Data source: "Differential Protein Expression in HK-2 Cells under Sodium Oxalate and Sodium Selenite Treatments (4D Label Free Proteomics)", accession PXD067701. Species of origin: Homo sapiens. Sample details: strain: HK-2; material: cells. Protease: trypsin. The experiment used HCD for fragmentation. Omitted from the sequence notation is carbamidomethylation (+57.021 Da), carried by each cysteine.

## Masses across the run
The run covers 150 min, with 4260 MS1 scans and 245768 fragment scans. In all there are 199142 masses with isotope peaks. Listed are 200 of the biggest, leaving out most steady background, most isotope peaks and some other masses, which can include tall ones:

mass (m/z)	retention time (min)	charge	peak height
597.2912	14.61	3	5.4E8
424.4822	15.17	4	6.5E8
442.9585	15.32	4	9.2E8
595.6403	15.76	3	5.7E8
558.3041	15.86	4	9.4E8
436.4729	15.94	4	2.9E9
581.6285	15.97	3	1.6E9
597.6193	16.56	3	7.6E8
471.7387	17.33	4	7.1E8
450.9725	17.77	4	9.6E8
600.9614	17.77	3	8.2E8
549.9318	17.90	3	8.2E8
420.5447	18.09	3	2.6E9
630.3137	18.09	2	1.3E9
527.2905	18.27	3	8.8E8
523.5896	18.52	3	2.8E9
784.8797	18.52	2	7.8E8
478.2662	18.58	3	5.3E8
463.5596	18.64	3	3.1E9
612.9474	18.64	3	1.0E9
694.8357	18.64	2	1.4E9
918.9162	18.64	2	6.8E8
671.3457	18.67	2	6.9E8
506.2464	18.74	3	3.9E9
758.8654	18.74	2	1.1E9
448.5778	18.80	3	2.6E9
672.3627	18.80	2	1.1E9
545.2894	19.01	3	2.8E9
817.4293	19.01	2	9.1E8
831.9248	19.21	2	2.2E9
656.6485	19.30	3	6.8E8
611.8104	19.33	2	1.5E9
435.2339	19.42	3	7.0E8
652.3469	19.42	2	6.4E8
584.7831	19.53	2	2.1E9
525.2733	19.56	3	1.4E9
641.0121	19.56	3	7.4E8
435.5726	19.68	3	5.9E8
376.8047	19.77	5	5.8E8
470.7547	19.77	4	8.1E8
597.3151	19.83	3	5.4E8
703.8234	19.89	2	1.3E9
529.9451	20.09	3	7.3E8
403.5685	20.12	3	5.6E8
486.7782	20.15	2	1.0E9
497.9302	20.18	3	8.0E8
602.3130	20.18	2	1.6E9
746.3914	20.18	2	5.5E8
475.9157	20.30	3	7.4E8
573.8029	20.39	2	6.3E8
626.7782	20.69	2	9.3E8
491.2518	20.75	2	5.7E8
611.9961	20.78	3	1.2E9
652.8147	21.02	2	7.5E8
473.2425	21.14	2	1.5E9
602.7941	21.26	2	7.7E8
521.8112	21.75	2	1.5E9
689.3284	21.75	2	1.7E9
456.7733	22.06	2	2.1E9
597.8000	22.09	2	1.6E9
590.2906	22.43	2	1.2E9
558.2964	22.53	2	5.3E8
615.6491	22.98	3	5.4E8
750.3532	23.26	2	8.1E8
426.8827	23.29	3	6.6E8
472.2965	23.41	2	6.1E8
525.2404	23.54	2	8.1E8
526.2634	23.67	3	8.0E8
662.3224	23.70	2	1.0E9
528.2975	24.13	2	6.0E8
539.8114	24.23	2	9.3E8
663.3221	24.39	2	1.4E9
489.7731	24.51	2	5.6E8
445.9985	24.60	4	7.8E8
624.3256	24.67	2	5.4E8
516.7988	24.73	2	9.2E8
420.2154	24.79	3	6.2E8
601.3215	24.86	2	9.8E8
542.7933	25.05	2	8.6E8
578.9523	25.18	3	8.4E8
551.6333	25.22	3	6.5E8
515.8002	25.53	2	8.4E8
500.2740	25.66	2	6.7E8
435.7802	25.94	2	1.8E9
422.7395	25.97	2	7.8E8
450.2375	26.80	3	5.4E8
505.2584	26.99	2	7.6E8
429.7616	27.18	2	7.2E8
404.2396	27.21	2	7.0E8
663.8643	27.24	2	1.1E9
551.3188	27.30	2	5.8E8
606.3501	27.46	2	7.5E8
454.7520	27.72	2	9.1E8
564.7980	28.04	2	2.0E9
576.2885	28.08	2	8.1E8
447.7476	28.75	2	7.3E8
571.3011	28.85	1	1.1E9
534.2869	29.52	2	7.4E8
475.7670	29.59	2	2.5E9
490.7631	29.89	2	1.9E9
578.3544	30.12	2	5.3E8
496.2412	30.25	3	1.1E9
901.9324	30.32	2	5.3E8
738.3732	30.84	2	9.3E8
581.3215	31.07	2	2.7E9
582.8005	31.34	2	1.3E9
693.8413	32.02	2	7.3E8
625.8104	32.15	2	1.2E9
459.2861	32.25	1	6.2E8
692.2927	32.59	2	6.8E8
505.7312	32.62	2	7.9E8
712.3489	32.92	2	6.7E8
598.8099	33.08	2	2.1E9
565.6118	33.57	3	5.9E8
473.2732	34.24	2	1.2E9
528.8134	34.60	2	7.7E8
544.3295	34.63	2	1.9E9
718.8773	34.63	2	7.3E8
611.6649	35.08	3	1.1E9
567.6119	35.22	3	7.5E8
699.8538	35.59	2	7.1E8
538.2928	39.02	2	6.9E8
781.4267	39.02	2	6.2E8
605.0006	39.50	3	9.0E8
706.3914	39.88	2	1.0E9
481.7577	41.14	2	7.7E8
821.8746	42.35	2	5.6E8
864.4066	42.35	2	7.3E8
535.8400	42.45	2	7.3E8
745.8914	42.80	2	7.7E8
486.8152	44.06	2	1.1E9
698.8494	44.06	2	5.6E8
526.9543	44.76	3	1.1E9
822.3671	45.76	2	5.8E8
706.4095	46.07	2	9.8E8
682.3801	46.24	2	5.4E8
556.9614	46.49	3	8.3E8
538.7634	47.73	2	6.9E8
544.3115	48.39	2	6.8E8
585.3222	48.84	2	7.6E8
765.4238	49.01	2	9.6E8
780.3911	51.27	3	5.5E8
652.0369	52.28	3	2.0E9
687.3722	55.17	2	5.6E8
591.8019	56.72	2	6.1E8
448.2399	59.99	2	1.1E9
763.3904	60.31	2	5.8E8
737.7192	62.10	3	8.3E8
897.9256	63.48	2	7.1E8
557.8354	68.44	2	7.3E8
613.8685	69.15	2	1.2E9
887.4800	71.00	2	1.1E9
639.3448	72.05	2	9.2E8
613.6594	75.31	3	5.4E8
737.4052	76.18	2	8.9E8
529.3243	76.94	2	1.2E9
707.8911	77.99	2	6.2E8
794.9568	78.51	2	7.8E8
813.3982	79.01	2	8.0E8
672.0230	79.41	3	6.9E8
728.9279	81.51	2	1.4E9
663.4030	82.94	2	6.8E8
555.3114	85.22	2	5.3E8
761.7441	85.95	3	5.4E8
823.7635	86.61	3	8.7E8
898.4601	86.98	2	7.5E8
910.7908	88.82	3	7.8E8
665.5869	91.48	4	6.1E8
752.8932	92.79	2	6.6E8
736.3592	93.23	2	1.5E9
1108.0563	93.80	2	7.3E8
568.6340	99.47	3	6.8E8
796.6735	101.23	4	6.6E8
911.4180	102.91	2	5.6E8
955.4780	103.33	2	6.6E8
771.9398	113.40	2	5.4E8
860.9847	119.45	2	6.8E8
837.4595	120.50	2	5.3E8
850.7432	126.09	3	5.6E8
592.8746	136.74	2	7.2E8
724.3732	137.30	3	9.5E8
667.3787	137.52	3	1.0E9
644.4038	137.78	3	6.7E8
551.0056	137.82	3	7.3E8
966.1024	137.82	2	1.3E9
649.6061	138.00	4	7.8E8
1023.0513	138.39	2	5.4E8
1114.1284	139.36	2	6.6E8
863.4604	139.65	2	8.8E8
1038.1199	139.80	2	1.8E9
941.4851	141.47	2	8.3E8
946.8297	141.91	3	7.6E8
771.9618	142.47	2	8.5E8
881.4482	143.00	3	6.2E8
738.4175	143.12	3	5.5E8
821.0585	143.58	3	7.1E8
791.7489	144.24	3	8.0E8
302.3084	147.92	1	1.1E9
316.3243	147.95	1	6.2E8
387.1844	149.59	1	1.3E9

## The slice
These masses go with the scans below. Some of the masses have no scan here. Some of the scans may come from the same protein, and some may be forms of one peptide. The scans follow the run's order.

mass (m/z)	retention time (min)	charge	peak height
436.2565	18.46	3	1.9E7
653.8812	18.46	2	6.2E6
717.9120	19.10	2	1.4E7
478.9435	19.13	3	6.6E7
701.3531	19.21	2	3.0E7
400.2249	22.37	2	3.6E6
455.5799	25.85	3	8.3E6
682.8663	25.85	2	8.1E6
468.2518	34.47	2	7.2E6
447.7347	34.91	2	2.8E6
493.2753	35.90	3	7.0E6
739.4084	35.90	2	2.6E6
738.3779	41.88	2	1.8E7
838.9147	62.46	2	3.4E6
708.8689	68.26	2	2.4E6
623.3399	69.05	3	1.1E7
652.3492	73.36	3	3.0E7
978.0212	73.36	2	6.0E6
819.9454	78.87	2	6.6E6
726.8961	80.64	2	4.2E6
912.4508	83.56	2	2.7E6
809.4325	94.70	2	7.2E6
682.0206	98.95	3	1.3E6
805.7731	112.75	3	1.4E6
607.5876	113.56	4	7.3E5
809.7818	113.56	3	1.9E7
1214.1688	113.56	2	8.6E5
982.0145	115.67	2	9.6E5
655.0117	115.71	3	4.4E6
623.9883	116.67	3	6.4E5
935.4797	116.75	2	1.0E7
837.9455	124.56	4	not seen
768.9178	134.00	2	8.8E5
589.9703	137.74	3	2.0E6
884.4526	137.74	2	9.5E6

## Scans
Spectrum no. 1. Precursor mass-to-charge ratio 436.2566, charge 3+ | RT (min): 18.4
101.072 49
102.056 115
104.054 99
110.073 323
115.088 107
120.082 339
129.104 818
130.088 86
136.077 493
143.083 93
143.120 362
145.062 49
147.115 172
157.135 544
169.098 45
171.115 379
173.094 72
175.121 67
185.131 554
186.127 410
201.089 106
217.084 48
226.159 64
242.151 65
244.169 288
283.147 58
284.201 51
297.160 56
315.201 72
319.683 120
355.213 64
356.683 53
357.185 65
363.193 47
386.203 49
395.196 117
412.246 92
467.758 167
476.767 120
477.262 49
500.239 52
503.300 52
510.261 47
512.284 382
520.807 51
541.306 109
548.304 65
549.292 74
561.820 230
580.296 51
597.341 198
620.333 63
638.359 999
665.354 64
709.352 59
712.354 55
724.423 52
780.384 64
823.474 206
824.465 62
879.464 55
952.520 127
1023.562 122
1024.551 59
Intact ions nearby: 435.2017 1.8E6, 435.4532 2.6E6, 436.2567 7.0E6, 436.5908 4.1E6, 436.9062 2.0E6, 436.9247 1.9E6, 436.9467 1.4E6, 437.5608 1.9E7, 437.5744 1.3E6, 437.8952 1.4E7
Identified fragments: 147.115 = y1 +K; 244.169 = y2 +P; 638.359 = y6; 319.683 = y6^2+; 823.474 = y8 +GK; 412.246 = y8^2+; 952.520 = y9 +E; 476.767 = y9^2+; 1023.562 = y10 +A; 512.284 = y10^2+; 561.820 = y11^2+ +V; 597.341 = y12^2+ +A; 185.131 = b2 +LA; 284.201 = b3 +V; 541.306 = b6 +AEG; 129.104 = y1-18; 130.088 = y1-17; 226.159 = y2-18; 467.758 = y9-18^2+; 157.135 = a2; 143.120 = int AV-28; 169.098 = int AP; 171.115 = int AV; 173.094 = int AE-28; 186.127 = int GK; 201.089 = int AE; 242.151 = int AVA; 395.196 = int PPEA; 102.056 = E immonium
Likeliest peptide: LAVAEGKPPEAPK, 0.99
From: Methionine--tRNA ligase, cytoplasmic (MARS1, P56192)

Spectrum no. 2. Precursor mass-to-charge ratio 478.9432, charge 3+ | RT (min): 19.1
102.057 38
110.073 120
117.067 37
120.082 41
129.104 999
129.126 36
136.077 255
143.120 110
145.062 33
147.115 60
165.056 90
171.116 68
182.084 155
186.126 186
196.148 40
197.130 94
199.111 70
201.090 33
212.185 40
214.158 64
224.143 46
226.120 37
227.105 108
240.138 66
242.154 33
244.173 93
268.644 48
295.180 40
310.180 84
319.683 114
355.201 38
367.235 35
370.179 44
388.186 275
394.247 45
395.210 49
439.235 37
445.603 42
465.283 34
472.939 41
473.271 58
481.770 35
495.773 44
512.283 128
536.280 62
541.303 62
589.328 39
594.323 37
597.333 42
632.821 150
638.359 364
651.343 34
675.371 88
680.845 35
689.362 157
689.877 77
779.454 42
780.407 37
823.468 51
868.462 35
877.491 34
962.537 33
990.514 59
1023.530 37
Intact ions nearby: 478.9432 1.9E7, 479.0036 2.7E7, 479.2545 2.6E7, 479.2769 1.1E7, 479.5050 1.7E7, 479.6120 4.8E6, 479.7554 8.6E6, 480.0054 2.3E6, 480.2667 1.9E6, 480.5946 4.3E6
Relative to scan 1, the neutral mass is about 128.06 Da heavier. The peaks in common include that scan's y1, y2, y6, y6^2+, y8, y10^2+ and y12^2+.
Identified fragments: 147.115 = y1 +K; 244.173 = y2 +P; 541.303 = y5 +PEA; 638.359 = y6 +P; 319.683 = y6^2+; 823.468 = y8 +GK; 512.283 = y10^2+ +AE; 597.333 = y12^2+ +AV; 242.154 = b2 +QL; 129.104 = y1-18; 224.143 = b2-18; 295.180 = b3-18; 394.247 = b4-18; 465.283 = b5-18; 594.323 = b6-18; 651.343 = b7-18; 779.454 = b8-18; 877.491 = b9-17; 214.158 = a2; 472.939 = parent-18^3+; 473.271 = parent-17^3+; 102.057 = E immonium
Likeliest peptide: QLAVAEGKPPEAPK, 0.90
From: Methionine--tRNA ligase, cytoplasmic (MARS1, P56192)

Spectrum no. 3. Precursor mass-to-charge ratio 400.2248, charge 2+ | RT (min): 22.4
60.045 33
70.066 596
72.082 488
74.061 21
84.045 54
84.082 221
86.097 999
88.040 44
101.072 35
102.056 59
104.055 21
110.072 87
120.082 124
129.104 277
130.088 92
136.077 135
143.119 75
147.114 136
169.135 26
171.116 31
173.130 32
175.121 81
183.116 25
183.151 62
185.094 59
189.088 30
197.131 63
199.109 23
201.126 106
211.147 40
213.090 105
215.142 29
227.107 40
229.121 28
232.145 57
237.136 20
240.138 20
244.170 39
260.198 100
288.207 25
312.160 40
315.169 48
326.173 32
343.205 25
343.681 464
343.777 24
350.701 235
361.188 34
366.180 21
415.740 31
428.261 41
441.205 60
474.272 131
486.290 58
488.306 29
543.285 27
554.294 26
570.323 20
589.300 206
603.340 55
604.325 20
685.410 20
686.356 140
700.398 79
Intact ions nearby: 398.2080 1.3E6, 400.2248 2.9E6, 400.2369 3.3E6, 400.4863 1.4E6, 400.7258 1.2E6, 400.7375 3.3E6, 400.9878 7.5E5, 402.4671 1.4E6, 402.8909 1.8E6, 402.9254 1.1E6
Identified fragments: 175.121 = y1 +R; 232.145 = y2 +G; 361.188 = y3 +E; 474.272 = y4 +L; 589.300 = y5 +D; 686.356 = y6 +P; 343.681 = y6^2+; 211.147 = b2 +LP; 326.173 = b3 +D; 183.151 = a2; 185.094 = int PD-28; 201.126 = int DL-28; 213.090 = int PD; 229.121 = int DL; 70.066 = P immonium; 84.045 = E-18 immonium; 86.097 = L/I immonium; 88.040 = D immonium; 102.056 = E immonium
Likeliest peptide: LPDLEGR, 0.99
From: 26S proteasome regulatory subunit 7 (PSMC2, P35998)

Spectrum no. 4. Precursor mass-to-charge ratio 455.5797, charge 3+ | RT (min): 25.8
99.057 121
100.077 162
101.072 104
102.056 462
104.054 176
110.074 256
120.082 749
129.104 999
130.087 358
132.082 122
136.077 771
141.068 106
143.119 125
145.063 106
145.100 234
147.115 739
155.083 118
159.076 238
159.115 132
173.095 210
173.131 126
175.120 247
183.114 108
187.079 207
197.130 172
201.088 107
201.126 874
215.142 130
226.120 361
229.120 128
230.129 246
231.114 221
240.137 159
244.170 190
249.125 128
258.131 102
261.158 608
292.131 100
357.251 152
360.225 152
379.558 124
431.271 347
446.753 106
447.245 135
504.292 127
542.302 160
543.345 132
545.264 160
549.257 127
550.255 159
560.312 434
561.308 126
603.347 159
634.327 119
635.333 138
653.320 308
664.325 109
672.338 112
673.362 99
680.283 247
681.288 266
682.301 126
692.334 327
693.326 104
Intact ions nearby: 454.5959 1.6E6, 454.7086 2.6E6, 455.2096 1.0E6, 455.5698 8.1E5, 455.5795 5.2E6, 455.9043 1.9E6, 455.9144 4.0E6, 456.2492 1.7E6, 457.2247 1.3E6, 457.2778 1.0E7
Identified fragments: 147.115 = y1 +K; 261.158 = y2 +N; 360.225 = y3 +V; 431.271 = y4 +A; 560.312 = y5 +E; 173.095 = b2 +AT; 545.264 = b5 +EKD; 692.334 = b6 +F; 129.104 = y1-18; 130.087 = y1-17; 542.302 = y5-18; 155.083 = b2-18; 145.100 = a2; 504.292 = int KDFL; 102.056 = E immonium; 120.082 = F immonium
Likeliest peptide: ATEKDFLEAVNK, 0.99
From: 26S proteasome regulatory subunit 7 (PSMC2, P35998)

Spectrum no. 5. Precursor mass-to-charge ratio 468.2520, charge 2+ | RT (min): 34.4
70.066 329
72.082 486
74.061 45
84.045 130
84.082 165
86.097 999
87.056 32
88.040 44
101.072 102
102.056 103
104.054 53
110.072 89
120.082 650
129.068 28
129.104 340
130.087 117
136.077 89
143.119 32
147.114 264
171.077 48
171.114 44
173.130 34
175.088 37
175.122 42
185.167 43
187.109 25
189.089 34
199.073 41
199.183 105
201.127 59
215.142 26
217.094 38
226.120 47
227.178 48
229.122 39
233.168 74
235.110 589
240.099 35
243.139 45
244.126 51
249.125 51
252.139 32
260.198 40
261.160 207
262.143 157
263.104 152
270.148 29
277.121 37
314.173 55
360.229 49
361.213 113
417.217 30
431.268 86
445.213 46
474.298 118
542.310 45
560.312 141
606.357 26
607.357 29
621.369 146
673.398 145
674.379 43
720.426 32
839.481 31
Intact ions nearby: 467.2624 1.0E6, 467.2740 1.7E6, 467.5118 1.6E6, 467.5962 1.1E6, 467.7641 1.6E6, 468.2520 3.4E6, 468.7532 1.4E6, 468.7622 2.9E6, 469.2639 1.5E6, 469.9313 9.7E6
Against scan 4, this peptide measures about 429.23 Da lighter. The peaks in common include that scan's y1, y2, y3, y4 and y5. Moved by the same mass: that scan's b6 to 263.104 (b2 here).
Identified fragments: 147.114 = y1 +K; 261.160 = y2 +N; 360.229 = y3 +V; 431.268 = y4 +A; 560.312 = y5 +E; 673.398 = y6 +L; 263.104 = b2 +DF; 129.104 = y1-18; 130.087 = y1-17; 88.040 = a1; 235.110 = a2; 143.119 = int AV-28; 171.114 = int AV; 215.142 = int LE-28; 243.139 = int LE; 72.082 = V immonium; 84.045 = E-18 immonium; 84.082 = K-17 immonium; 86.097 = L/I immonium; 87.056 = N immonium; 102.056 = E immonium; 120.082 = F immonium
Likeliest peptide: DFLEAVNK, 0.95
From: 26S proteasome regulatory subunit 7 (PSMC2, P35998)

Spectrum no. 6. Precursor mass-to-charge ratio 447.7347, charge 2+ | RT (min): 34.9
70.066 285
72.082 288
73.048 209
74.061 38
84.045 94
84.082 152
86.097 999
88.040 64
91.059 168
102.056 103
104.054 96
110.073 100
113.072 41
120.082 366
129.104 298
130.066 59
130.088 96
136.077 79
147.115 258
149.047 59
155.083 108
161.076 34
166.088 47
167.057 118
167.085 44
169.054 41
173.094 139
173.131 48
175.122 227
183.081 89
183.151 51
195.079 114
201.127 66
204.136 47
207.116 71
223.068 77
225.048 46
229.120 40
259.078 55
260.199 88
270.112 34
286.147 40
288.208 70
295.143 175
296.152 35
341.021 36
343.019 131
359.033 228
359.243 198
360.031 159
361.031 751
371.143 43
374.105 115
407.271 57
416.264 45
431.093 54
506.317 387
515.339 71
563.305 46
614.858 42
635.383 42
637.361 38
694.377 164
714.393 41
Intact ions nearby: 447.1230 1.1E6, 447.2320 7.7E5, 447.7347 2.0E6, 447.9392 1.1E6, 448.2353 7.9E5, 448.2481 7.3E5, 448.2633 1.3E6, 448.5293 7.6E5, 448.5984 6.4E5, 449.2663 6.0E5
Identified fragments: 175.122 = y1 +R; 288.208 = y2 +I; 359.243 = y3 +A; 506.317 = y4 +F; 637.361 = y5 +M; 694.377 = y6 +G; 183.081 = b2-18; 371.143 = b4-18; 102.056 = a1; 173.094 = a2; 84.045 = E-18 immonium; 86.097 = L/I immonium; 104.054 = M immonium; 120.082 = F immonium
Likeliest peptide: EAGMFAIR, 0.99
From: 26S proteasome regulatory subunit 7 (PSMC2, P35998) (or a close relative)

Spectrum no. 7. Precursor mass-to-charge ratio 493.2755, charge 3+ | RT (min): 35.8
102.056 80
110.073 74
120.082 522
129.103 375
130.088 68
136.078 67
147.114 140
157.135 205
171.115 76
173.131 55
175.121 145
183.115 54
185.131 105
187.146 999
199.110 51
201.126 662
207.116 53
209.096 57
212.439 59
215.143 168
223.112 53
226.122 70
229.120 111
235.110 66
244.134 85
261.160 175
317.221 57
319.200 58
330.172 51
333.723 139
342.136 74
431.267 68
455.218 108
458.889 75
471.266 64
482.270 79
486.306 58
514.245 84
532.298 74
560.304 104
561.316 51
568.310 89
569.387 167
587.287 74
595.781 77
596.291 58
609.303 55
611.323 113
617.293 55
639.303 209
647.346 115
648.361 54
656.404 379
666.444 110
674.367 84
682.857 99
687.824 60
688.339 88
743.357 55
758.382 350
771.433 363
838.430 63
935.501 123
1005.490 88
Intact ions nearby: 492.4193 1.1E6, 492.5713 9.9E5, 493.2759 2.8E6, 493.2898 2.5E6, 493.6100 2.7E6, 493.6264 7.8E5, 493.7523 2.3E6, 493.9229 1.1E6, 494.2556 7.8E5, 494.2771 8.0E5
Compared with scan 4, the neutral mass is about 113.09 Da heavier. The peaks in common include that scan's y1, y2, y4 and y5.
Identified fragments: 147.114 = y1 +K; 261.160 = y2 +N; 431.267 = y4 +AV; 560.304 = y5 +E; 935.501 = y8 +DFL; 532.298 = y9^2+ +K; 647.346 = y11^2+ +TE; 682.857 = y12^2+ +A; 185.131 = b2 +IA; 129.103 = y1-18; 130.088 = y1-17; 244.134 = y2-17; 157.135 = a2; 102.056 = E immonium; 120.082 = F immonium
Likeliest peptide: IATEKDFLEAVNK, 0.99
From: 26S proteasome regulatory subunit 7 (PSMC2, P35998)

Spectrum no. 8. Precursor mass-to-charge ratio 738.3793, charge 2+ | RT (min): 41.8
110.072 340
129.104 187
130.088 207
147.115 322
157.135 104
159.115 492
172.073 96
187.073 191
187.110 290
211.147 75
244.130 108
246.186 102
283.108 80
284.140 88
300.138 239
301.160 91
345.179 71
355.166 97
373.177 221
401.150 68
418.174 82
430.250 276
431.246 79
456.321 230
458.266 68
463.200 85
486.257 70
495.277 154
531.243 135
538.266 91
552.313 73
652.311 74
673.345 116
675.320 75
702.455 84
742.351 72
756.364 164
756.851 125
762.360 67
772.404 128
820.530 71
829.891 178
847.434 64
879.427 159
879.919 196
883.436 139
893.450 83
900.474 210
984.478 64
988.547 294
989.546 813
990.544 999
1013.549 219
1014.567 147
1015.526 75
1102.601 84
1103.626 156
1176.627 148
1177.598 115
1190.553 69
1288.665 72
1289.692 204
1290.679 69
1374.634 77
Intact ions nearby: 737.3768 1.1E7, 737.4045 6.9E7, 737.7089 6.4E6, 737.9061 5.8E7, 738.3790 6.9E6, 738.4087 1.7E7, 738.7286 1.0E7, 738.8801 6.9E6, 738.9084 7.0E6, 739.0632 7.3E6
Identified fragments: 147.115 = y1 +K; 430.250 = y3 +PW; 673.345 = y5 +NE; 772.404 = y6 +V; 900.474 = y7 +Q; 1013.549 = y8 +I; 1176.627 = y9 +Y; 172.073 = b2 +GN; 300.138 = b3 +Q; 463.200 = b4 +Y; 129.104 = y1-18; 130.088 = y1-17; 883.436 = y7-17; 283.108 = b3-17
Likeliest peptide: GNQYIQVNEPWK, 0.99
From: Methionine--tRNA ligase, cytoplasmic (MARS1, P56192)

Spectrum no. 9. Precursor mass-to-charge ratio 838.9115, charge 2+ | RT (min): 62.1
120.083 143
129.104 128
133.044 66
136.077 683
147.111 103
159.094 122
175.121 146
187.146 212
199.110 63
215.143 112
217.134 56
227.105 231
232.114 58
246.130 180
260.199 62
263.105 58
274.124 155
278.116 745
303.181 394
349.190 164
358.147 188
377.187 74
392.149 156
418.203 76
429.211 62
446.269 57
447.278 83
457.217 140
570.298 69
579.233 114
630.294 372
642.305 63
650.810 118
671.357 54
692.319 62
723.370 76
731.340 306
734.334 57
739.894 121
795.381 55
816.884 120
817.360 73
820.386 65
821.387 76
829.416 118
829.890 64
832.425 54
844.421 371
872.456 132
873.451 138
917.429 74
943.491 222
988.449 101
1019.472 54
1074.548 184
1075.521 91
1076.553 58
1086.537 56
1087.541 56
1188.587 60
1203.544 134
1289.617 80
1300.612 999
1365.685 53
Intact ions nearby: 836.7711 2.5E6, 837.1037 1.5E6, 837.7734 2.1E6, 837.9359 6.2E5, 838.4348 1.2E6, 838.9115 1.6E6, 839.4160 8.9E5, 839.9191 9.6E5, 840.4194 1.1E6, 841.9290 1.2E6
Identified fragments: 175.121 = y1 +R; 303.181 = y2 +Q; 418.203 = y3 +D; 630.294 = y5 +PD; 731.340 = y6 +T; 844.421 = y7 +L; 943.491 = y8 +V; 1074.548 = y9 +M; 1300.612 = y11 +PE; 650.810 = y11^2+; 278.116 = b3 +GGY; 377.187 = b4 +V; 734.334 = b7 +PEM; 642.305 = y11-17^2+; 349.190 = a4; 829.890 = parent-18^2+; 187.146 = int LT-28; 199.110 = int TP; 215.143 = int LT; 227.105 = int PE; 358.147 = int PEM; 457.217 = int VPEM; 570.298 = int PEMVL; 136.077 = Y immonium
Likeliest peptide: GGYVPEMVLTPDDQR, 0.99
From: Methionine--tRNA ligase, cytoplasmic (MARS1, P56192)

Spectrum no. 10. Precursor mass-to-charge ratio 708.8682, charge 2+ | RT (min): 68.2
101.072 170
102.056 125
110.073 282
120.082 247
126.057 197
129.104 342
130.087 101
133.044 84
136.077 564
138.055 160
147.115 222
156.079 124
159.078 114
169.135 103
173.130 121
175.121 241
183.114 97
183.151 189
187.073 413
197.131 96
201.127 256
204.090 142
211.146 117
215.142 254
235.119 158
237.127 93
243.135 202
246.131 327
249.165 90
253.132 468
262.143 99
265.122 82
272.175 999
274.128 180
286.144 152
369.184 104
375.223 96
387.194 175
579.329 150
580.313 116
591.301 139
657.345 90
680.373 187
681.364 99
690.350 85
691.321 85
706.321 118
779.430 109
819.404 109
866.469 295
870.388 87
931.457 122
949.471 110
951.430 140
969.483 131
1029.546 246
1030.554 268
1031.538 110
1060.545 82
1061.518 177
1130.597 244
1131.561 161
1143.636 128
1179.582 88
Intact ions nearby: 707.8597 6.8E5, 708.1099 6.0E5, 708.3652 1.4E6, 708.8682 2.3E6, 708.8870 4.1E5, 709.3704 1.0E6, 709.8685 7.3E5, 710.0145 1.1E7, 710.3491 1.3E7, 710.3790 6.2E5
Identified fragments: 175.121 = y1 +R; 272.175 = y2 +P; 387.194 = y3 +D; 591.301 = y5 +GF; 706.321 = y6 +D; 819.404 = y7 +L; 1061.518 = y9 +NQ; 243.135 = b2 +EL; 369.184 = y3-18; 580.313 = b5-18; 102.056 = a1; 215.142 = a2; 286.144 = int LDG; 101.072 = Q immonium; 120.082 = F immonium
Likeliest peptide: ELINQLDGFDPR, 0.99
From: 26S proteasome regulatory subunit 7 (PSMC2, P35998)

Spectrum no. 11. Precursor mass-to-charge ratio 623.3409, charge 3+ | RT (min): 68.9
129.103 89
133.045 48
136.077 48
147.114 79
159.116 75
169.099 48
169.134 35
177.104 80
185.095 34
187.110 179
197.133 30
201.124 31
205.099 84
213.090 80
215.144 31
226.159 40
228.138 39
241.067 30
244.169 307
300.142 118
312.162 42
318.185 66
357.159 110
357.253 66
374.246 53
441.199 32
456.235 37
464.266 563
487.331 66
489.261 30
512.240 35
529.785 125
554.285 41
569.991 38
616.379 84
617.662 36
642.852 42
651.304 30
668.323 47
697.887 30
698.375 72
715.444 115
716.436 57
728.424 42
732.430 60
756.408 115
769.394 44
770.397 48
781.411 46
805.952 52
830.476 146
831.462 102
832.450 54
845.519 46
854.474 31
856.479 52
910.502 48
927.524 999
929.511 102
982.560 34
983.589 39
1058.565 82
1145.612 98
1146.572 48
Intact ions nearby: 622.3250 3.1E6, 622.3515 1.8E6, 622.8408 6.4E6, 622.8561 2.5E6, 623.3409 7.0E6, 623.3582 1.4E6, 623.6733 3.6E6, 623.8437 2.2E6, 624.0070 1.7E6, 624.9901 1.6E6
Identified fragments: 147.114 = y1 +K; 244.169 = y2 +P; 357.253 = y3 +L; 732.430 = y6 +FLD; 845.519 = y7 +L; 982.560 = y8 +H; 642.852 = y11^2+ +SSQ; 756.408 = y13^2+ +VQ; 805.952 = y14^2+ +V; 854.474 = y15^2+ +P; 569.991 = y15^3+; 357.159 = b3 +CPV; 456.235 = b4 +V; 512.240 = b9^2+; 129.103 = y1-18; 697.887 = y12-18^2+; 698.375 = y12-17^2+; 133.045 = a1; 617.662 = parent-17^3+; 374.246 = int LFL
Likeliest peptide: CPVVQSSQHLFLDLPK, 0.99
From: Methionine--tRNA ligase, cytoplasmic (MARS1, P56192)

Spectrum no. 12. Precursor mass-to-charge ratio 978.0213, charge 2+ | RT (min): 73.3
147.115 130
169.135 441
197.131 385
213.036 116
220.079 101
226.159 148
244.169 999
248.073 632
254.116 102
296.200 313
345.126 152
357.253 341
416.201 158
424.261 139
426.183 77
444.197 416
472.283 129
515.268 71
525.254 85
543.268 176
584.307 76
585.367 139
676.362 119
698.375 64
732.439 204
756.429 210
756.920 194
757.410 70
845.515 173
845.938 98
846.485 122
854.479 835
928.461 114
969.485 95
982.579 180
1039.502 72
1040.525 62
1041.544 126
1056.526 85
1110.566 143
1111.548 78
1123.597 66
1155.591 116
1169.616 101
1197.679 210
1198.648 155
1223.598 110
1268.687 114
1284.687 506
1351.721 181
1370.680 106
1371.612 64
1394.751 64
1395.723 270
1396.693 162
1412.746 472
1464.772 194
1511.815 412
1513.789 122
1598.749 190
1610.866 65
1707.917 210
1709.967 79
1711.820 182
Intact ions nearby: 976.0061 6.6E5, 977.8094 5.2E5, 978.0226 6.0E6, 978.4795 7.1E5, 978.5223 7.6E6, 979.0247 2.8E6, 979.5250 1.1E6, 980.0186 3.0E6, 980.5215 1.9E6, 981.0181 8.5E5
Compared with scan 11, this peptide measures about 87.03 Da heavier. Recurring here: that scan's y1, y2, y3, y6, y7, y8 and y15^2+. Shifted by that mass: that scan's b3 to 444.197 (b4 here), b4 to 543.268 (b5 here).
Identified fragments: 147.115 = y1 +K; 244.169 = y2 +P; 357.253 = y3 +L; 472.283 = y4 +D; 585.367 = y5 +L; 732.439 = y6 +F; 845.515 = y7 +L; 982.579 = y8 +H; 1197.679 = y10 +SQ; 1284.687 = y11 +S; 1412.746 = y12 +Q; 1511.815 = y13 +V; 756.429 = y13^2+; 854.479 = y15^2+ +PV; 248.073 = b2 +SC; 345.126 = b3 +P; 444.197 = b4 +V; 543.268 = b5 +V; 1223.598 = b11; 1370.680 = b12 +F; 1598.749 = b14 +LD; 226.159 = y2-18; 1394.751 = y12-18; 1395.723 = y12-17; 698.375 = y12-17^2+; 426.183 = b4-18; 525.254 = b5-18; 220.079 = a2; 416.201 = a4; 515.268 = a5; 969.485 = parent-17^2+; 169.135 = int PV-28; 197.131 = int PV; 296.200 = int PVV; 424.261 = int PVVQ
Likeliest peptide: SCPVVQSSQHLFLDLPK, 0.99
From: Methionine--tRNA ligase, cytoplasmic (MARS1, P56192)

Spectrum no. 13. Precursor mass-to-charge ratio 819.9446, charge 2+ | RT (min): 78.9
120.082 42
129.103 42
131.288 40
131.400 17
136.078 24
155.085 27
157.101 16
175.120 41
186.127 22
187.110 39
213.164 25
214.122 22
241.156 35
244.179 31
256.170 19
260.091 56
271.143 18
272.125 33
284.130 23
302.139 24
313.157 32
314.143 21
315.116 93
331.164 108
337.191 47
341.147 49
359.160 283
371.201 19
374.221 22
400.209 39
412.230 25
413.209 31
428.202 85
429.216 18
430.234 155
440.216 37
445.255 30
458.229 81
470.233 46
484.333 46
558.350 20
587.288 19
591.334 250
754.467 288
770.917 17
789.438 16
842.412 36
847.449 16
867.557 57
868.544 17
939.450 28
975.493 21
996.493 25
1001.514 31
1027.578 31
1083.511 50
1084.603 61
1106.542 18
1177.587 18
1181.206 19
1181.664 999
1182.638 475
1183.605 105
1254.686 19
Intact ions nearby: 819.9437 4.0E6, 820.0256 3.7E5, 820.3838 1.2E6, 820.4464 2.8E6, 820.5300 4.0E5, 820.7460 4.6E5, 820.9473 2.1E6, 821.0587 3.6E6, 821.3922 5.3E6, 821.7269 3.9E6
Identified fragments: 175.120 = y1 +R; 374.221 = y4 +AAG; 445.255 = y5 +A; 558.350 = y6 +L; 754.467 = y8 +PV; 867.557 = y9 +L; 1027.578 = y10 +C; 1084.603 = y11 +G; 1181.664 = y12 +P; 591.334 = y12^2+; 187.110 = b2 +VS; 302.139 = b3 +D; 359.160 = b4 +G; 458.229 = b5 +V; 284.130 = b3-18; 341.147 = b4-18; 440.216 = b5-18; 331.164 = a4; 430.234 = a5; 155.085 = int PG; 213.164 = int VL; 214.122 = int AAA; 256.170 = int LAA; 260.091 = int SDG; 271.143 = int AAAG; 272.125 = int DGV; 315.116 = int PGC; 428.202 = int PGCL
Likeliest peptide: VSDGVPGCLPVLAAAGR, 0.99
From: Methionine--tRNA ligase, cytoplasmic (MARS1, P56192)

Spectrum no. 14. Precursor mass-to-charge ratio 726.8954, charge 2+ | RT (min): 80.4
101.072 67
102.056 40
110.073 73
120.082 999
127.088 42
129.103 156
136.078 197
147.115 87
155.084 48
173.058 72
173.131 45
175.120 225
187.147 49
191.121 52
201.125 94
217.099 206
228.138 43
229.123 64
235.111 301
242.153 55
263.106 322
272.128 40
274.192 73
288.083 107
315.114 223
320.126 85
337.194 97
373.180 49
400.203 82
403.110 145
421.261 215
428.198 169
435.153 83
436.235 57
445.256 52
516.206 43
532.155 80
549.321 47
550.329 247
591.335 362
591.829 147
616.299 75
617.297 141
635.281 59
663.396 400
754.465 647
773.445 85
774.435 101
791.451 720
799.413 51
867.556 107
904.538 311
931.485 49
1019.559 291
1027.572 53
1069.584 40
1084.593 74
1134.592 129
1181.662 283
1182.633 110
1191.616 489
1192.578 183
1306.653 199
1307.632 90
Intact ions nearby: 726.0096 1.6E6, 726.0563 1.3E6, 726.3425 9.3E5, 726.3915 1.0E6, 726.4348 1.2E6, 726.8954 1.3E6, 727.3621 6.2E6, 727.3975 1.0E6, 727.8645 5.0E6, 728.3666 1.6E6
Against scan 13, this peptide measures about 186.10 Da lighter. The peaks in common include scan 13's y1, y5, y8, y9, y10, y11, y12 and y12^2+. Shifted by that mass: that scan's b4 to 173.058 (b2 here), b5 to 272.128 (b3 here).
Identified fragments: 175.120 = y1 +R; 445.256 = y5; 754.465 = y8 +PVL; 867.556 = y9 +L; 1027.572 = y10 +C; 1084.593 = y11 +G; 1181.662 = y12 +P; 591.335 = y12^2+; 173.058 = b2 +DG; 272.128 = b3 +V
Likeliest peptide: DGVPGCLPVLAAAGR, 0.99
From: Methionine--tRNA ligase, cytoplasmic (MARS1, P56192)

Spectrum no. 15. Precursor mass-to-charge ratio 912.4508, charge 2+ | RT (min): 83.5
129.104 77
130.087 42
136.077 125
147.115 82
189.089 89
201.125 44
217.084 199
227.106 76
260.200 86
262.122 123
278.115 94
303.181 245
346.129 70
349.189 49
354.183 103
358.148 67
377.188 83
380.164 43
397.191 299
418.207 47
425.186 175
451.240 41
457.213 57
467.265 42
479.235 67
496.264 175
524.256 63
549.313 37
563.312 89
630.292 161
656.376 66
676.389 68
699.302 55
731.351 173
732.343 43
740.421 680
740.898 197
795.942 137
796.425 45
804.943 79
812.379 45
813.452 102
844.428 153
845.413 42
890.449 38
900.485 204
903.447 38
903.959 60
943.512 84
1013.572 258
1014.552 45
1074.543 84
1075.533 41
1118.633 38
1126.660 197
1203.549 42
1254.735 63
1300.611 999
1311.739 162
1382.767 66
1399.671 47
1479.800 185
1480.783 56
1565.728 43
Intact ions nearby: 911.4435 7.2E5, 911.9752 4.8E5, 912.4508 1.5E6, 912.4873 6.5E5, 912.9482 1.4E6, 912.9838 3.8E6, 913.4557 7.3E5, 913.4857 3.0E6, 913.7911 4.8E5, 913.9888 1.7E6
Against scan 9, the neutral mass is about 147.08 Da heavier. Recurring here: scan 9's y2, y3, y5, y6, y7, y8, y9 and y11. Shifted by that mass: scan 9's b3 to 425.186 (b4 here), b4 to 524.256 (b5 here).
Identified fragments: 303.181 = y2 +QR; 418.207 = y3 +D; 630.292 = y5 +PD; 731.351 = y6 +T; 844.428 = y7 +L; 943.512 = y8 +V; 1074.543 = y9 +M; 1300.611 = y11 +PE; 262.122 = b3 +FGG; 425.186 = b4 +Y; 524.256 = b5 +V; 732.343 = b7-18; 1075.533 = b10-18; 397.191 = a4; 496.264 = a5; 903.447 = parent-18^2+; 278.115 = int GGY; 358.148 = int PEM; 377.188 = int GGYV; 457.213 = int VPEM; 136.077 = Y immonium
Likeliest peptide: FGGYVPEMVLTPDDQR, 0.99
From: Methionine--tRNA ligase, cytoplasmic (MARS1, P56192)

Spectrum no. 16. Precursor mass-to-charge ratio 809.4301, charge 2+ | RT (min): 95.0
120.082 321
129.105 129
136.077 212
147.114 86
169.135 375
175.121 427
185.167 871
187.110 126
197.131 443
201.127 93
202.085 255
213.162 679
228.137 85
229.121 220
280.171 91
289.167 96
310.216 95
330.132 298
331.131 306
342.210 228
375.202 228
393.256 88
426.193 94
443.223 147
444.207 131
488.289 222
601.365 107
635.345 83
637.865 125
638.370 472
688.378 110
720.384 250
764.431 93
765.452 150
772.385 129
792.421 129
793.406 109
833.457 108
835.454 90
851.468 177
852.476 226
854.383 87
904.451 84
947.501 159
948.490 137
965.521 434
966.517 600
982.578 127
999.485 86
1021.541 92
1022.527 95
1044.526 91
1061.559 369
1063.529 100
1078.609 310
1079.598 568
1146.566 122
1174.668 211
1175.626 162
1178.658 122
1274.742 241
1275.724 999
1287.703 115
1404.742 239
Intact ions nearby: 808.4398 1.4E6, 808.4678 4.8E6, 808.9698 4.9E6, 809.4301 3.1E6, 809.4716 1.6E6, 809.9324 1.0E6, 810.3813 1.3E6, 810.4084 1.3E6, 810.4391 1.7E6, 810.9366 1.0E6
Identified fragments: 175.121 = y1 +R; 289.167 = y2 +N; 720.384 = y6; 833.457 = y7 +L; 947.501 = y8 +N; 1061.559 = y9 +N; 1287.703 = y11 +LL; 202.085 = b2 +NS; 331.131 = b3 +E; 444.207 = b4 +L; 1044.526 = y9-17; 426.193 = b4-18; 120.082 = F immonium
Likeliest peptide: NSELLNNLGNFINR, 0.99
From: Methionine--tRNA ligase, cytoplasmic (MARS1, P56192)

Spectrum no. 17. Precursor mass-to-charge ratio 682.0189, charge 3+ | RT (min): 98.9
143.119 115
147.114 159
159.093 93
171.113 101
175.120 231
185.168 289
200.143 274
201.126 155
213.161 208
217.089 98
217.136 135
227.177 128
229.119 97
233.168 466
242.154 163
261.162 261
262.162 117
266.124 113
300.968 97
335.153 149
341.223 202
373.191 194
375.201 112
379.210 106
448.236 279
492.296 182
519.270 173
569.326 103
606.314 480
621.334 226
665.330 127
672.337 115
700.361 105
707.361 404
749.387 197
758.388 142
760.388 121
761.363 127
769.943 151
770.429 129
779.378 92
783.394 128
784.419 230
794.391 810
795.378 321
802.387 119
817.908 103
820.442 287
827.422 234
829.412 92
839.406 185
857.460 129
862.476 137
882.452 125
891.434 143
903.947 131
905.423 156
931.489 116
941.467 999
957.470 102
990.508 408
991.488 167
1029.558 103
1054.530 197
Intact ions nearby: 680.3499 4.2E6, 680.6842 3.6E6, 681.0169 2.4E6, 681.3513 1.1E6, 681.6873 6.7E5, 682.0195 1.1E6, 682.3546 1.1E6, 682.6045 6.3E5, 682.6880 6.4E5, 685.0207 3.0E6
Identified fragments: 175.120 = y1 +R; 335.153 = y2 +C; 448.236 = y3 +I; 519.270 = y4 +A; 606.314 = y5 +S; 707.361 = y6 +T; 794.391 = y7 +S; 941.467 = y8 +F; 1054.530 = y9 +L; 213.161 = b2 +VL; 341.223 = b3 +Q; 569.326 = b5 +LD; 827.422 = b8 +SGN; 990.508 = b9 +Y; 185.168 = a2; 201.126 = int LD-28; 229.119 = int LD; 233.168 = int LF-28; 242.154 = int LQ; 261.162 = int LF
Likeliest peptide: VLQLDSGNYLFSTSAICR, 0.99
From: Methionine--tRNA ligase, cytoplasmic (MARS1, P56192)

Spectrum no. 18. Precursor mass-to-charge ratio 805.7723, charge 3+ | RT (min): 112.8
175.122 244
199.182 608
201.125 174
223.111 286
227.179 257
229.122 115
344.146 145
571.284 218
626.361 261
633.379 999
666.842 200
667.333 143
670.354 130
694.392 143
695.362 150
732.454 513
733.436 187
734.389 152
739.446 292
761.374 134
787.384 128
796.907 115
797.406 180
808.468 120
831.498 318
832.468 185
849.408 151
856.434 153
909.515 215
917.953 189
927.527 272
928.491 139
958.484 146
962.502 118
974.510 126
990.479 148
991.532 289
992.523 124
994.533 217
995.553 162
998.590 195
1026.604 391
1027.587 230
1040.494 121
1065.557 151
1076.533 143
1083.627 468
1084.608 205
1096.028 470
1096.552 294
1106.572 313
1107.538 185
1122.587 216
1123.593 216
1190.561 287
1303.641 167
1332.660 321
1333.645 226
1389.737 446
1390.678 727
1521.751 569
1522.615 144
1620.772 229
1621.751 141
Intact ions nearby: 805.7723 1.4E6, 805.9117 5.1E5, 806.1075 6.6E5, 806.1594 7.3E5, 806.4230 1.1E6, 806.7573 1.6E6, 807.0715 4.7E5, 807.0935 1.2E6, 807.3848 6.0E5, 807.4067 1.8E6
Identified fragments: 175.122 = y1 +R; 633.379 = y5; 732.454 = y6 +V; 831.498 = y7 +V; 991.532 = y8 +C; 1106.572 = y9 +D; 1332.660 = y11 +PE; 666.842 = y11^2+; 626.361 = b6; 739.446 = b7 +I; 927.527 = b9 +ST; 1026.604 = b10 +V; 1083.627 = b11 +G; 974.510 = y8-17; 992.523 = y18-18^2+; 808.468 = b8-18; 909.515 = b9-18
Likeliest peptide: GRAEVLISTVGPEDCVVPFLTR, 0.99
From: Methionine--tRNA ligase, cytoplasmic (MARS1, P56192)

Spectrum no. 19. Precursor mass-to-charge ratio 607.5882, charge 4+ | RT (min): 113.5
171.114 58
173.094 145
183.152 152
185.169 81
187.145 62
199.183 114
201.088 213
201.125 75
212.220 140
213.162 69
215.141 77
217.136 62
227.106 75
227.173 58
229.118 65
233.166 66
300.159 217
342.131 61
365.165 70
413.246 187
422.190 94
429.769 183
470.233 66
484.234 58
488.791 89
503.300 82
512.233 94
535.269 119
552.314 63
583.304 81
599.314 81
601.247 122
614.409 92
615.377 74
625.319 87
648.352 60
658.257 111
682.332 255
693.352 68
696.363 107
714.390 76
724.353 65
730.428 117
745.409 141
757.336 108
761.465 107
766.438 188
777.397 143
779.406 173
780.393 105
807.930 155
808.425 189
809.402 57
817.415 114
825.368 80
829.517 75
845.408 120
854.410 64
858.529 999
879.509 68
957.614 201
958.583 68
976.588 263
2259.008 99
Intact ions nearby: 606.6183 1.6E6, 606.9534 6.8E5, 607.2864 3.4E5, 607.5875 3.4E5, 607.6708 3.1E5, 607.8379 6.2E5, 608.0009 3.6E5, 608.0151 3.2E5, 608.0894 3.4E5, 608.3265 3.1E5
Identified fragments: 614.409 = y5; 761.465 = y6 +F; 858.529 = y7 +P; 429.769 = y7^2+; 957.614 = y8 +V; 779.406 = y13^2+; 807.930 = y14^2+ +G; 201.088 = b2 +AE; 300.159 = b3 +V; 413.246 = b4 +L; 173.094 = a2; 342.131 = int PED; 808.425 = y14^2+ iso1
Likeliest peptide: AEVLISTVGPEDCVVPFLTRPK, 0.90
From: Methionine--tRNA ligase, cytoplasmic (MARS1, P56192)

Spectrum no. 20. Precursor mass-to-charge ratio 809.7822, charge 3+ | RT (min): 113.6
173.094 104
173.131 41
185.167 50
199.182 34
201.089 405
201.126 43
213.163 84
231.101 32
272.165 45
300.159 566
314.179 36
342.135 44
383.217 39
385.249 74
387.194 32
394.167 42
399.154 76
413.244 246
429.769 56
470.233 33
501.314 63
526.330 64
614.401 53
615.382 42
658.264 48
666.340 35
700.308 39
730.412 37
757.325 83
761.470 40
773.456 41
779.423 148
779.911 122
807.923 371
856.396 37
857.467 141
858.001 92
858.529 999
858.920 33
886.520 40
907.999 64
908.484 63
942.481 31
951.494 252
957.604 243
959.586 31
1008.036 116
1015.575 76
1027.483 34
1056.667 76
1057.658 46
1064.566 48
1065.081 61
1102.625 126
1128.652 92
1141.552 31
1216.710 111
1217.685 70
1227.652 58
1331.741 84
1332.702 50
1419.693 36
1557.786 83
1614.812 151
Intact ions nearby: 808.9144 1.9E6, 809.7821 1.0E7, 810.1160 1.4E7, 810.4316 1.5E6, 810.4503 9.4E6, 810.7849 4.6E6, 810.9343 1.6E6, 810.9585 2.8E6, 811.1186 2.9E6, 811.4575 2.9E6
Same neutral mass as scan 19, at another charge and at about the same time. Shared peaks include that scan's b4, y5, y6, y7, y7^2+, y8, y13^2+ and y14^2+.
Identified fragments: 501.314 = y4; 614.401 = y5 +L; 761.470 = y6 +F; 858.529 = y7 +P; 429.769 = y7^2+; 957.604 = y8 +V; 1056.667 = y9 +V; 1216.710 = y10 +C; 1331.741 = y11 +D; 1557.786 = y13 +PE; 779.423 = y13^2+; 1614.812 = y14 +G; 807.923 = y14^2+; 857.467 = y15^2+ +V; 907.999 = y16^2+ +T; 951.494 = y17^2+ +S; 1008.036 = y18^2+ +I; 1064.566 = y19^2+ +L; 201.089 = b2 +AE; 300.159 = b3 +V; 413.244 = b4 +L; 526.330 = b5 +I; 942.481 = y17-18^2+; 173.094 = a2; 272.165 = a3; 385.249 = a4; 173.131 = int IS-28; 185.167 = int VL-28; 201.126 = int IS; 213.163 = int VL; 342.135 = int PED; 399.154 = int GPED; 700.308 = int PEDCVV
Likeliest peptide: AEVLISTVGPEDCVVPFLTRPK, 0.99
From: Methionine--tRNA ligase, cytoplasmic (MARS1, P56192)

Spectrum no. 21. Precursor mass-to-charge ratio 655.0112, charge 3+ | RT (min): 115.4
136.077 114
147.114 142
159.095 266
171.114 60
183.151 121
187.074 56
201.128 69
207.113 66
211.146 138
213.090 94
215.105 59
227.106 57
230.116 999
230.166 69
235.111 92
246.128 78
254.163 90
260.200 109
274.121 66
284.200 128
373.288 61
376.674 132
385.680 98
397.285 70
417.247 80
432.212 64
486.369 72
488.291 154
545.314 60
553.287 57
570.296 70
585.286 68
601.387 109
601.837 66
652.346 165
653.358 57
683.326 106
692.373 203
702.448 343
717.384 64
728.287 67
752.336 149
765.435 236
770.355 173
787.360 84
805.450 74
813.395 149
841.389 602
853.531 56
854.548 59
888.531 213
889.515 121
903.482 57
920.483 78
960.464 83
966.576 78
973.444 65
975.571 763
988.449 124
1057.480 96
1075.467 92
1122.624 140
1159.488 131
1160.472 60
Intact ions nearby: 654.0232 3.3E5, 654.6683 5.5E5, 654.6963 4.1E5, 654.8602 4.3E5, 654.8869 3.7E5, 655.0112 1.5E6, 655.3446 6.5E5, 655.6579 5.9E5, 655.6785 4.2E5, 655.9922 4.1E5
Identified fragments: 147.114 = y1 +K; 260.200 = y2 +L; 373.288 = y3 +L; 486.369 = y4 +L; 601.387 = y5 +D; 702.448 = y6 +T; 888.531 = y7 +W; 975.571 = y8 +S; 488.291 = y8^2+; 1122.624 = y9 +F; 254.163 = b2 +RP; 683.326 = b6; 770.355 = b7 +S; 385.680 = b7^2+; 841.389 = b8 +A; 988.449 = b9 +F; 1075.467 = b10 +S; 752.336 = b7-18; 376.674 = b7-18^2+; 1057.480 = b10-18; 787.360 = b14-17^2+; 813.395 = a8; 960.464 = a9; 159.095 = W immonium
Likeliest peptide: RPEGQDSAFSWTDLLLK, 0.99
From: Methionine--tRNA ligase, cytoplasmic (MARS1, P56192)

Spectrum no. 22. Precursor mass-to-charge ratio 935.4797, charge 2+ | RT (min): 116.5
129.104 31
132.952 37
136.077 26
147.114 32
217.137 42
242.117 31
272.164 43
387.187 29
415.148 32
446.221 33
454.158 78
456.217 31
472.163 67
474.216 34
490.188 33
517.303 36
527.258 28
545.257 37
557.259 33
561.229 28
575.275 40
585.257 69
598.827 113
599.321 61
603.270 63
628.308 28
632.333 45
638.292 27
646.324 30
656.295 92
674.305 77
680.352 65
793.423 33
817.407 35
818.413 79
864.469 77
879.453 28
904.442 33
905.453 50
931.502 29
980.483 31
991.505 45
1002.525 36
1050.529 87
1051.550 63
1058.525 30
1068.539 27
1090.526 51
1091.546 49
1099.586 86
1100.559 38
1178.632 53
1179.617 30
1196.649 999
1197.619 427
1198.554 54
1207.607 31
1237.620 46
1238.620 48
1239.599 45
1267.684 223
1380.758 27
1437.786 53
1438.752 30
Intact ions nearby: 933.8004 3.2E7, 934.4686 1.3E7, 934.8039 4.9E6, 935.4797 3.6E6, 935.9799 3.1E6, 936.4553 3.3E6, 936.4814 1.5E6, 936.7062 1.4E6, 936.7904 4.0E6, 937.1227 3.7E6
Identified fragments: 147.114 = y1 +K; 517.303 = y5; 632.333 = y6 +D; 818.413 = y7 +W; 931.502 = y8 +L; 1002.525 = y9 +A; 1099.586 = y10 +P; 1196.649 = y11 +P; 598.827 = y11^2+; 1267.684 = y12 +A; 1380.758 = y13 +L; 1437.786 = y14 +G; 490.188 = b5; 603.270 = b6 +L; 674.305 = b7 +A; 1238.620 = b12; 129.104 = y1-18; 387.187 = y4-17; 1178.632 = y11-18; 1179.617 = y11-17; 415.148 = b4-18; 585.257 = b6-18; 656.295 = b7-18; 575.275 = a6; 272.164 = int TGL; 680.352 = int PPALWD
Likeliest peptide: ESDTGLAPPALWDLAADK, 0.99
From: 26S proteasome regulatory subunit 7 (PSMC2, P35998)

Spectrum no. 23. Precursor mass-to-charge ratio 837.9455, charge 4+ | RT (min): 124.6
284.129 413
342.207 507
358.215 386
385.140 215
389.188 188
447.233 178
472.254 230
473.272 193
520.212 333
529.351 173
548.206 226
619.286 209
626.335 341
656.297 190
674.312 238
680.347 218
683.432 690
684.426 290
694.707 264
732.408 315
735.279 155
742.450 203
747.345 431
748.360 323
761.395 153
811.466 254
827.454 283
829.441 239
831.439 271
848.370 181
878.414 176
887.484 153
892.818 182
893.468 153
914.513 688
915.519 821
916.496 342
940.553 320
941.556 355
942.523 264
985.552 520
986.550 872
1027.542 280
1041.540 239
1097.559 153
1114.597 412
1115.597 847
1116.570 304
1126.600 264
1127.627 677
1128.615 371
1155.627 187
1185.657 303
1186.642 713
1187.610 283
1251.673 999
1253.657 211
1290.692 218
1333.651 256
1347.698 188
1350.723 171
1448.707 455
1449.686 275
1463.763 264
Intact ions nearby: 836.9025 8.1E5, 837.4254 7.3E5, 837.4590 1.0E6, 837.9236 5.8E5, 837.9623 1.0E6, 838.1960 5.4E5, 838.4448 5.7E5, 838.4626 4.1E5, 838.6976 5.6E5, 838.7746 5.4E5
Identified fragments: 683.432 = y6; 342.207 = y6^2+; 811.466 = y7 +Q; 1027.542 = y9 +SE; 1155.627 = y10 +Q; 674.312 = b7; 1097.559 = b21^2+; 1333.651 = b25^2+; 1251.673 = y11-17; 626.335 = y11-17^2+; 656.297 = b7-18; 1448.707 = b14-18
Likeliest peptide: ESDTGLAPPALWDLAADKQTLQSEQPLQVAR, 0.60
From: 26S proteasome regulatory subunit 7 (PSMC2, P35998), if the peptide is right

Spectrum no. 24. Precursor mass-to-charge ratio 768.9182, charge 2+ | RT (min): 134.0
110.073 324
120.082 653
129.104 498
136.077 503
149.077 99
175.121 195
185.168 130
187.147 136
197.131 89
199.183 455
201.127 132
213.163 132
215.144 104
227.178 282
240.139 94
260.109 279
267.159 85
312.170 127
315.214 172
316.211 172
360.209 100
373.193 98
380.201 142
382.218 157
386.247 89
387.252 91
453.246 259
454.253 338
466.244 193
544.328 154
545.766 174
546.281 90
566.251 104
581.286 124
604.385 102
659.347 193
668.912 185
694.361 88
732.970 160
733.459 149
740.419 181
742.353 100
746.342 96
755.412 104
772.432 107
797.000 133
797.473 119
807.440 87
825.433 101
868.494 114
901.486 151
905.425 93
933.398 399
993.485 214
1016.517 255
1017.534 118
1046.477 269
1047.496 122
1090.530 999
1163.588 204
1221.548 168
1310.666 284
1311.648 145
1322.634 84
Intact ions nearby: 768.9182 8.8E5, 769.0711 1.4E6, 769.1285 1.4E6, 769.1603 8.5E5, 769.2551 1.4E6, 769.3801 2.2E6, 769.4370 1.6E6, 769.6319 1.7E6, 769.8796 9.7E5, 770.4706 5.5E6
Identified fragments: 175.121 = y1 +R; 360.209 = y4 +GGA; 544.328 = y6 +AI; 659.347 = y7 +D; 772.432 = y8 +I; 901.486 = y9 +E; 1016.517 = y10 +D; 1163.588 = y11 +F; 1310.666 = y12 +F; 227.178 = b2 +LI; 993.485 = b8; 755.412 = y8-17; 199.183 = a2; 120.082 = F immonium
Likeliest peptide: LIFFDEIDAIGGAR, 0.99
From: 26S proteasome regulatory subunit 7 (PSMC2, P35998)

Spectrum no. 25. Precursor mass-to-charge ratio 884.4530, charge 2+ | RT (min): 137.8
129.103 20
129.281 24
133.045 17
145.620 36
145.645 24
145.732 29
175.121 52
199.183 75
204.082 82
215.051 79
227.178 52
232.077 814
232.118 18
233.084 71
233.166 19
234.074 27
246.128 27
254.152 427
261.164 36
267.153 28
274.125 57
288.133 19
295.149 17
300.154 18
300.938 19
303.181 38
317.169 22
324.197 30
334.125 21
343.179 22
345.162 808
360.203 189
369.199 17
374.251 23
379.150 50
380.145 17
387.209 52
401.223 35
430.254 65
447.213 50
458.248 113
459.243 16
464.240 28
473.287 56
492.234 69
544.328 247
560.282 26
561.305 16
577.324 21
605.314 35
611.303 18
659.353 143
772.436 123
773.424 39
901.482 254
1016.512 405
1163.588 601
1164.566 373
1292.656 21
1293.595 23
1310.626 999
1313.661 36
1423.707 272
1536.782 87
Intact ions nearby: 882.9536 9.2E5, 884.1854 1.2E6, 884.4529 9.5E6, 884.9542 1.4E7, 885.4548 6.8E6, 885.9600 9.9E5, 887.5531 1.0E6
Relative to scan 24, this peptide measures about 231.07 Da heavier. Recurring here: that scan's y1, y4, y6, y7, y8, y9, y10 and y11. Shifted by that mass: scan 24's b2 to 458.248 (b4 here).
Identified fragments: 175.121 = y1 +R; 303.181 = y3 +GA; 360.203 = y4 +G; 473.287 = y5 +I; 544.328 = y6 +A; 659.353 = y7 +D; 772.436 = y8 +I; 901.482 = y9 +E; 1016.512 = y10 +D; 1163.588 = y11 +F; 232.077 = b2 +AC; 345.162 = b3 +L; 458.248 = b4 +I; 605.314 = b5 +F; 343.179 = y4-17; 204.082 = a2; 317.169 = a3; 430.254 = a4; 577.324 = a5; 199.183 = int LI-28; 227.178 = int LI; 233.166 = int IF-28; 246.128 = int CL-28; 261.164 = int IF; 267.153 = int FF-28; 274.125 = int CL; 295.149 = int FF; 387.209 = int CLI; 133.045 = C(cam) immonium
Likeliest peptide: ACLIFFDEIDAIGGAR, 0.99
From: 26S proteasome regulatory subunit 7 (PSMC2, P35998)

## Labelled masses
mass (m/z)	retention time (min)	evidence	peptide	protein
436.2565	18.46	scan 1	LAVAEGKPPEAPK	MARS1
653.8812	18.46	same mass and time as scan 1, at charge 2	LAVAEGKPPEAPK	MARS1
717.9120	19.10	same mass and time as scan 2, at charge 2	QLAVAEGKPPEAPK	MARS1
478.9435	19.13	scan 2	QLAVAEGKPPEAPK	MARS1
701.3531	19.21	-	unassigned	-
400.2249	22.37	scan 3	LPDLEGR	PSMC2
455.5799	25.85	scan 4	ATEKDFLEAVNK	PSMC2
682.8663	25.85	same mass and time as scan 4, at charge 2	ATEKDFLEAVNK	PSMC2
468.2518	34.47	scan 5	DFLEAVNK	PSMC2
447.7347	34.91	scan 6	EAGMFAIR	PSMC2 (or a close relative)
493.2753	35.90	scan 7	IATEKDFLEAVNK	PSMC2
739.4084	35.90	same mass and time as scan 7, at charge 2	IATEKDFLEAVNK	PSMC2
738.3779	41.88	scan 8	GNQYIQVNEPWK	MARS1
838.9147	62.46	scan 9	GGYVPEMVLTPDDQR	MARS1
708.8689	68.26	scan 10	ELINQLDGFDPR	PSMC2
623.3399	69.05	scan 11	CPVVQSSQHLFLDLPK	MARS1
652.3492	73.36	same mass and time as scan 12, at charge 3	SCPVVQSSQHLFLDLPK	MARS1
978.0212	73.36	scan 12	SCPVVQSSQHLFLDLPK	MARS1
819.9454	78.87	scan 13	VSDGVPGCLPVLAAAGR	MARS1
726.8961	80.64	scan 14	DGVPGCLPVLAAAGR	MARS1
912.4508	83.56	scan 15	FGGYVPEMVLTPDDQR	MARS1
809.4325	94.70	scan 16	NSELLNNLGNFINR	MARS1
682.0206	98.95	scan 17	VLQLDSGNYLFSTSAICR	MARS1
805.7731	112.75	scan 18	GRAEVLISTVGPEDCVVPFLTR	MARS1
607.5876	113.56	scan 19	AEVLISTVGPEDCVVPFLTRPK	MARS1
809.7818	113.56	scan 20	AEVLISTVGPEDCVVPFLTRPK	MARS1
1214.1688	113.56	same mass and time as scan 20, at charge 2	AEVLISTVGPEDCVVPFLTRPK	MARS1
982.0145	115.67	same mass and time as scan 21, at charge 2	RPEGQDSAFSWTDLLLK	MARS1
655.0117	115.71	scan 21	RPEGQDSAFSWTDLLLK	MARS1
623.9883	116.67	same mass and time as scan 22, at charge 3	ESDTGLAPPALWDLAADK	PSMC2
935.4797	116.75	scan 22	ESDTGLAPPALWDLAADK	PSMC2
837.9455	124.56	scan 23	ESDTGLAPPALWDLAADKQTLQSEQPLQVAR (uncertain)	PSMC2, if the peptide is right
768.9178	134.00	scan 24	LIFFDEIDAIGGAR	PSMC2
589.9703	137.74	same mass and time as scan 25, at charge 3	ACLIFFDEIDAIGGAR	PSMC2
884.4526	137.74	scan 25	ACLIFFDEIDAIGGAR	PSMC2

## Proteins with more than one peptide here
- Scans 1, 2, 8, 9, 11, 12, 13, 14, 15, 16, 17, 18, 19, 20 and 21: 14 peptides of Methionine--tRNA ligase, cytoplasmic (MARS1, P56192). These scans cover residues 5-21, 24-47, 50-67, 440-456, 625-641, 643-656, 665-680, 715-726 and 882-895 of its 900 residues.
- Scans 3, 4, 5, 6, 7, 10, 22, 24 and 25: 9 peptides of 26S proteasome regulatory subunit 7 (PSMC2, P35998). These scans cover residues 67-84, 269-284, 301-312, 345-351, 391-398 and 403-415 of its 433 residues. 1 of the peptides could also come from a close relative. Scan 23 may belong here too.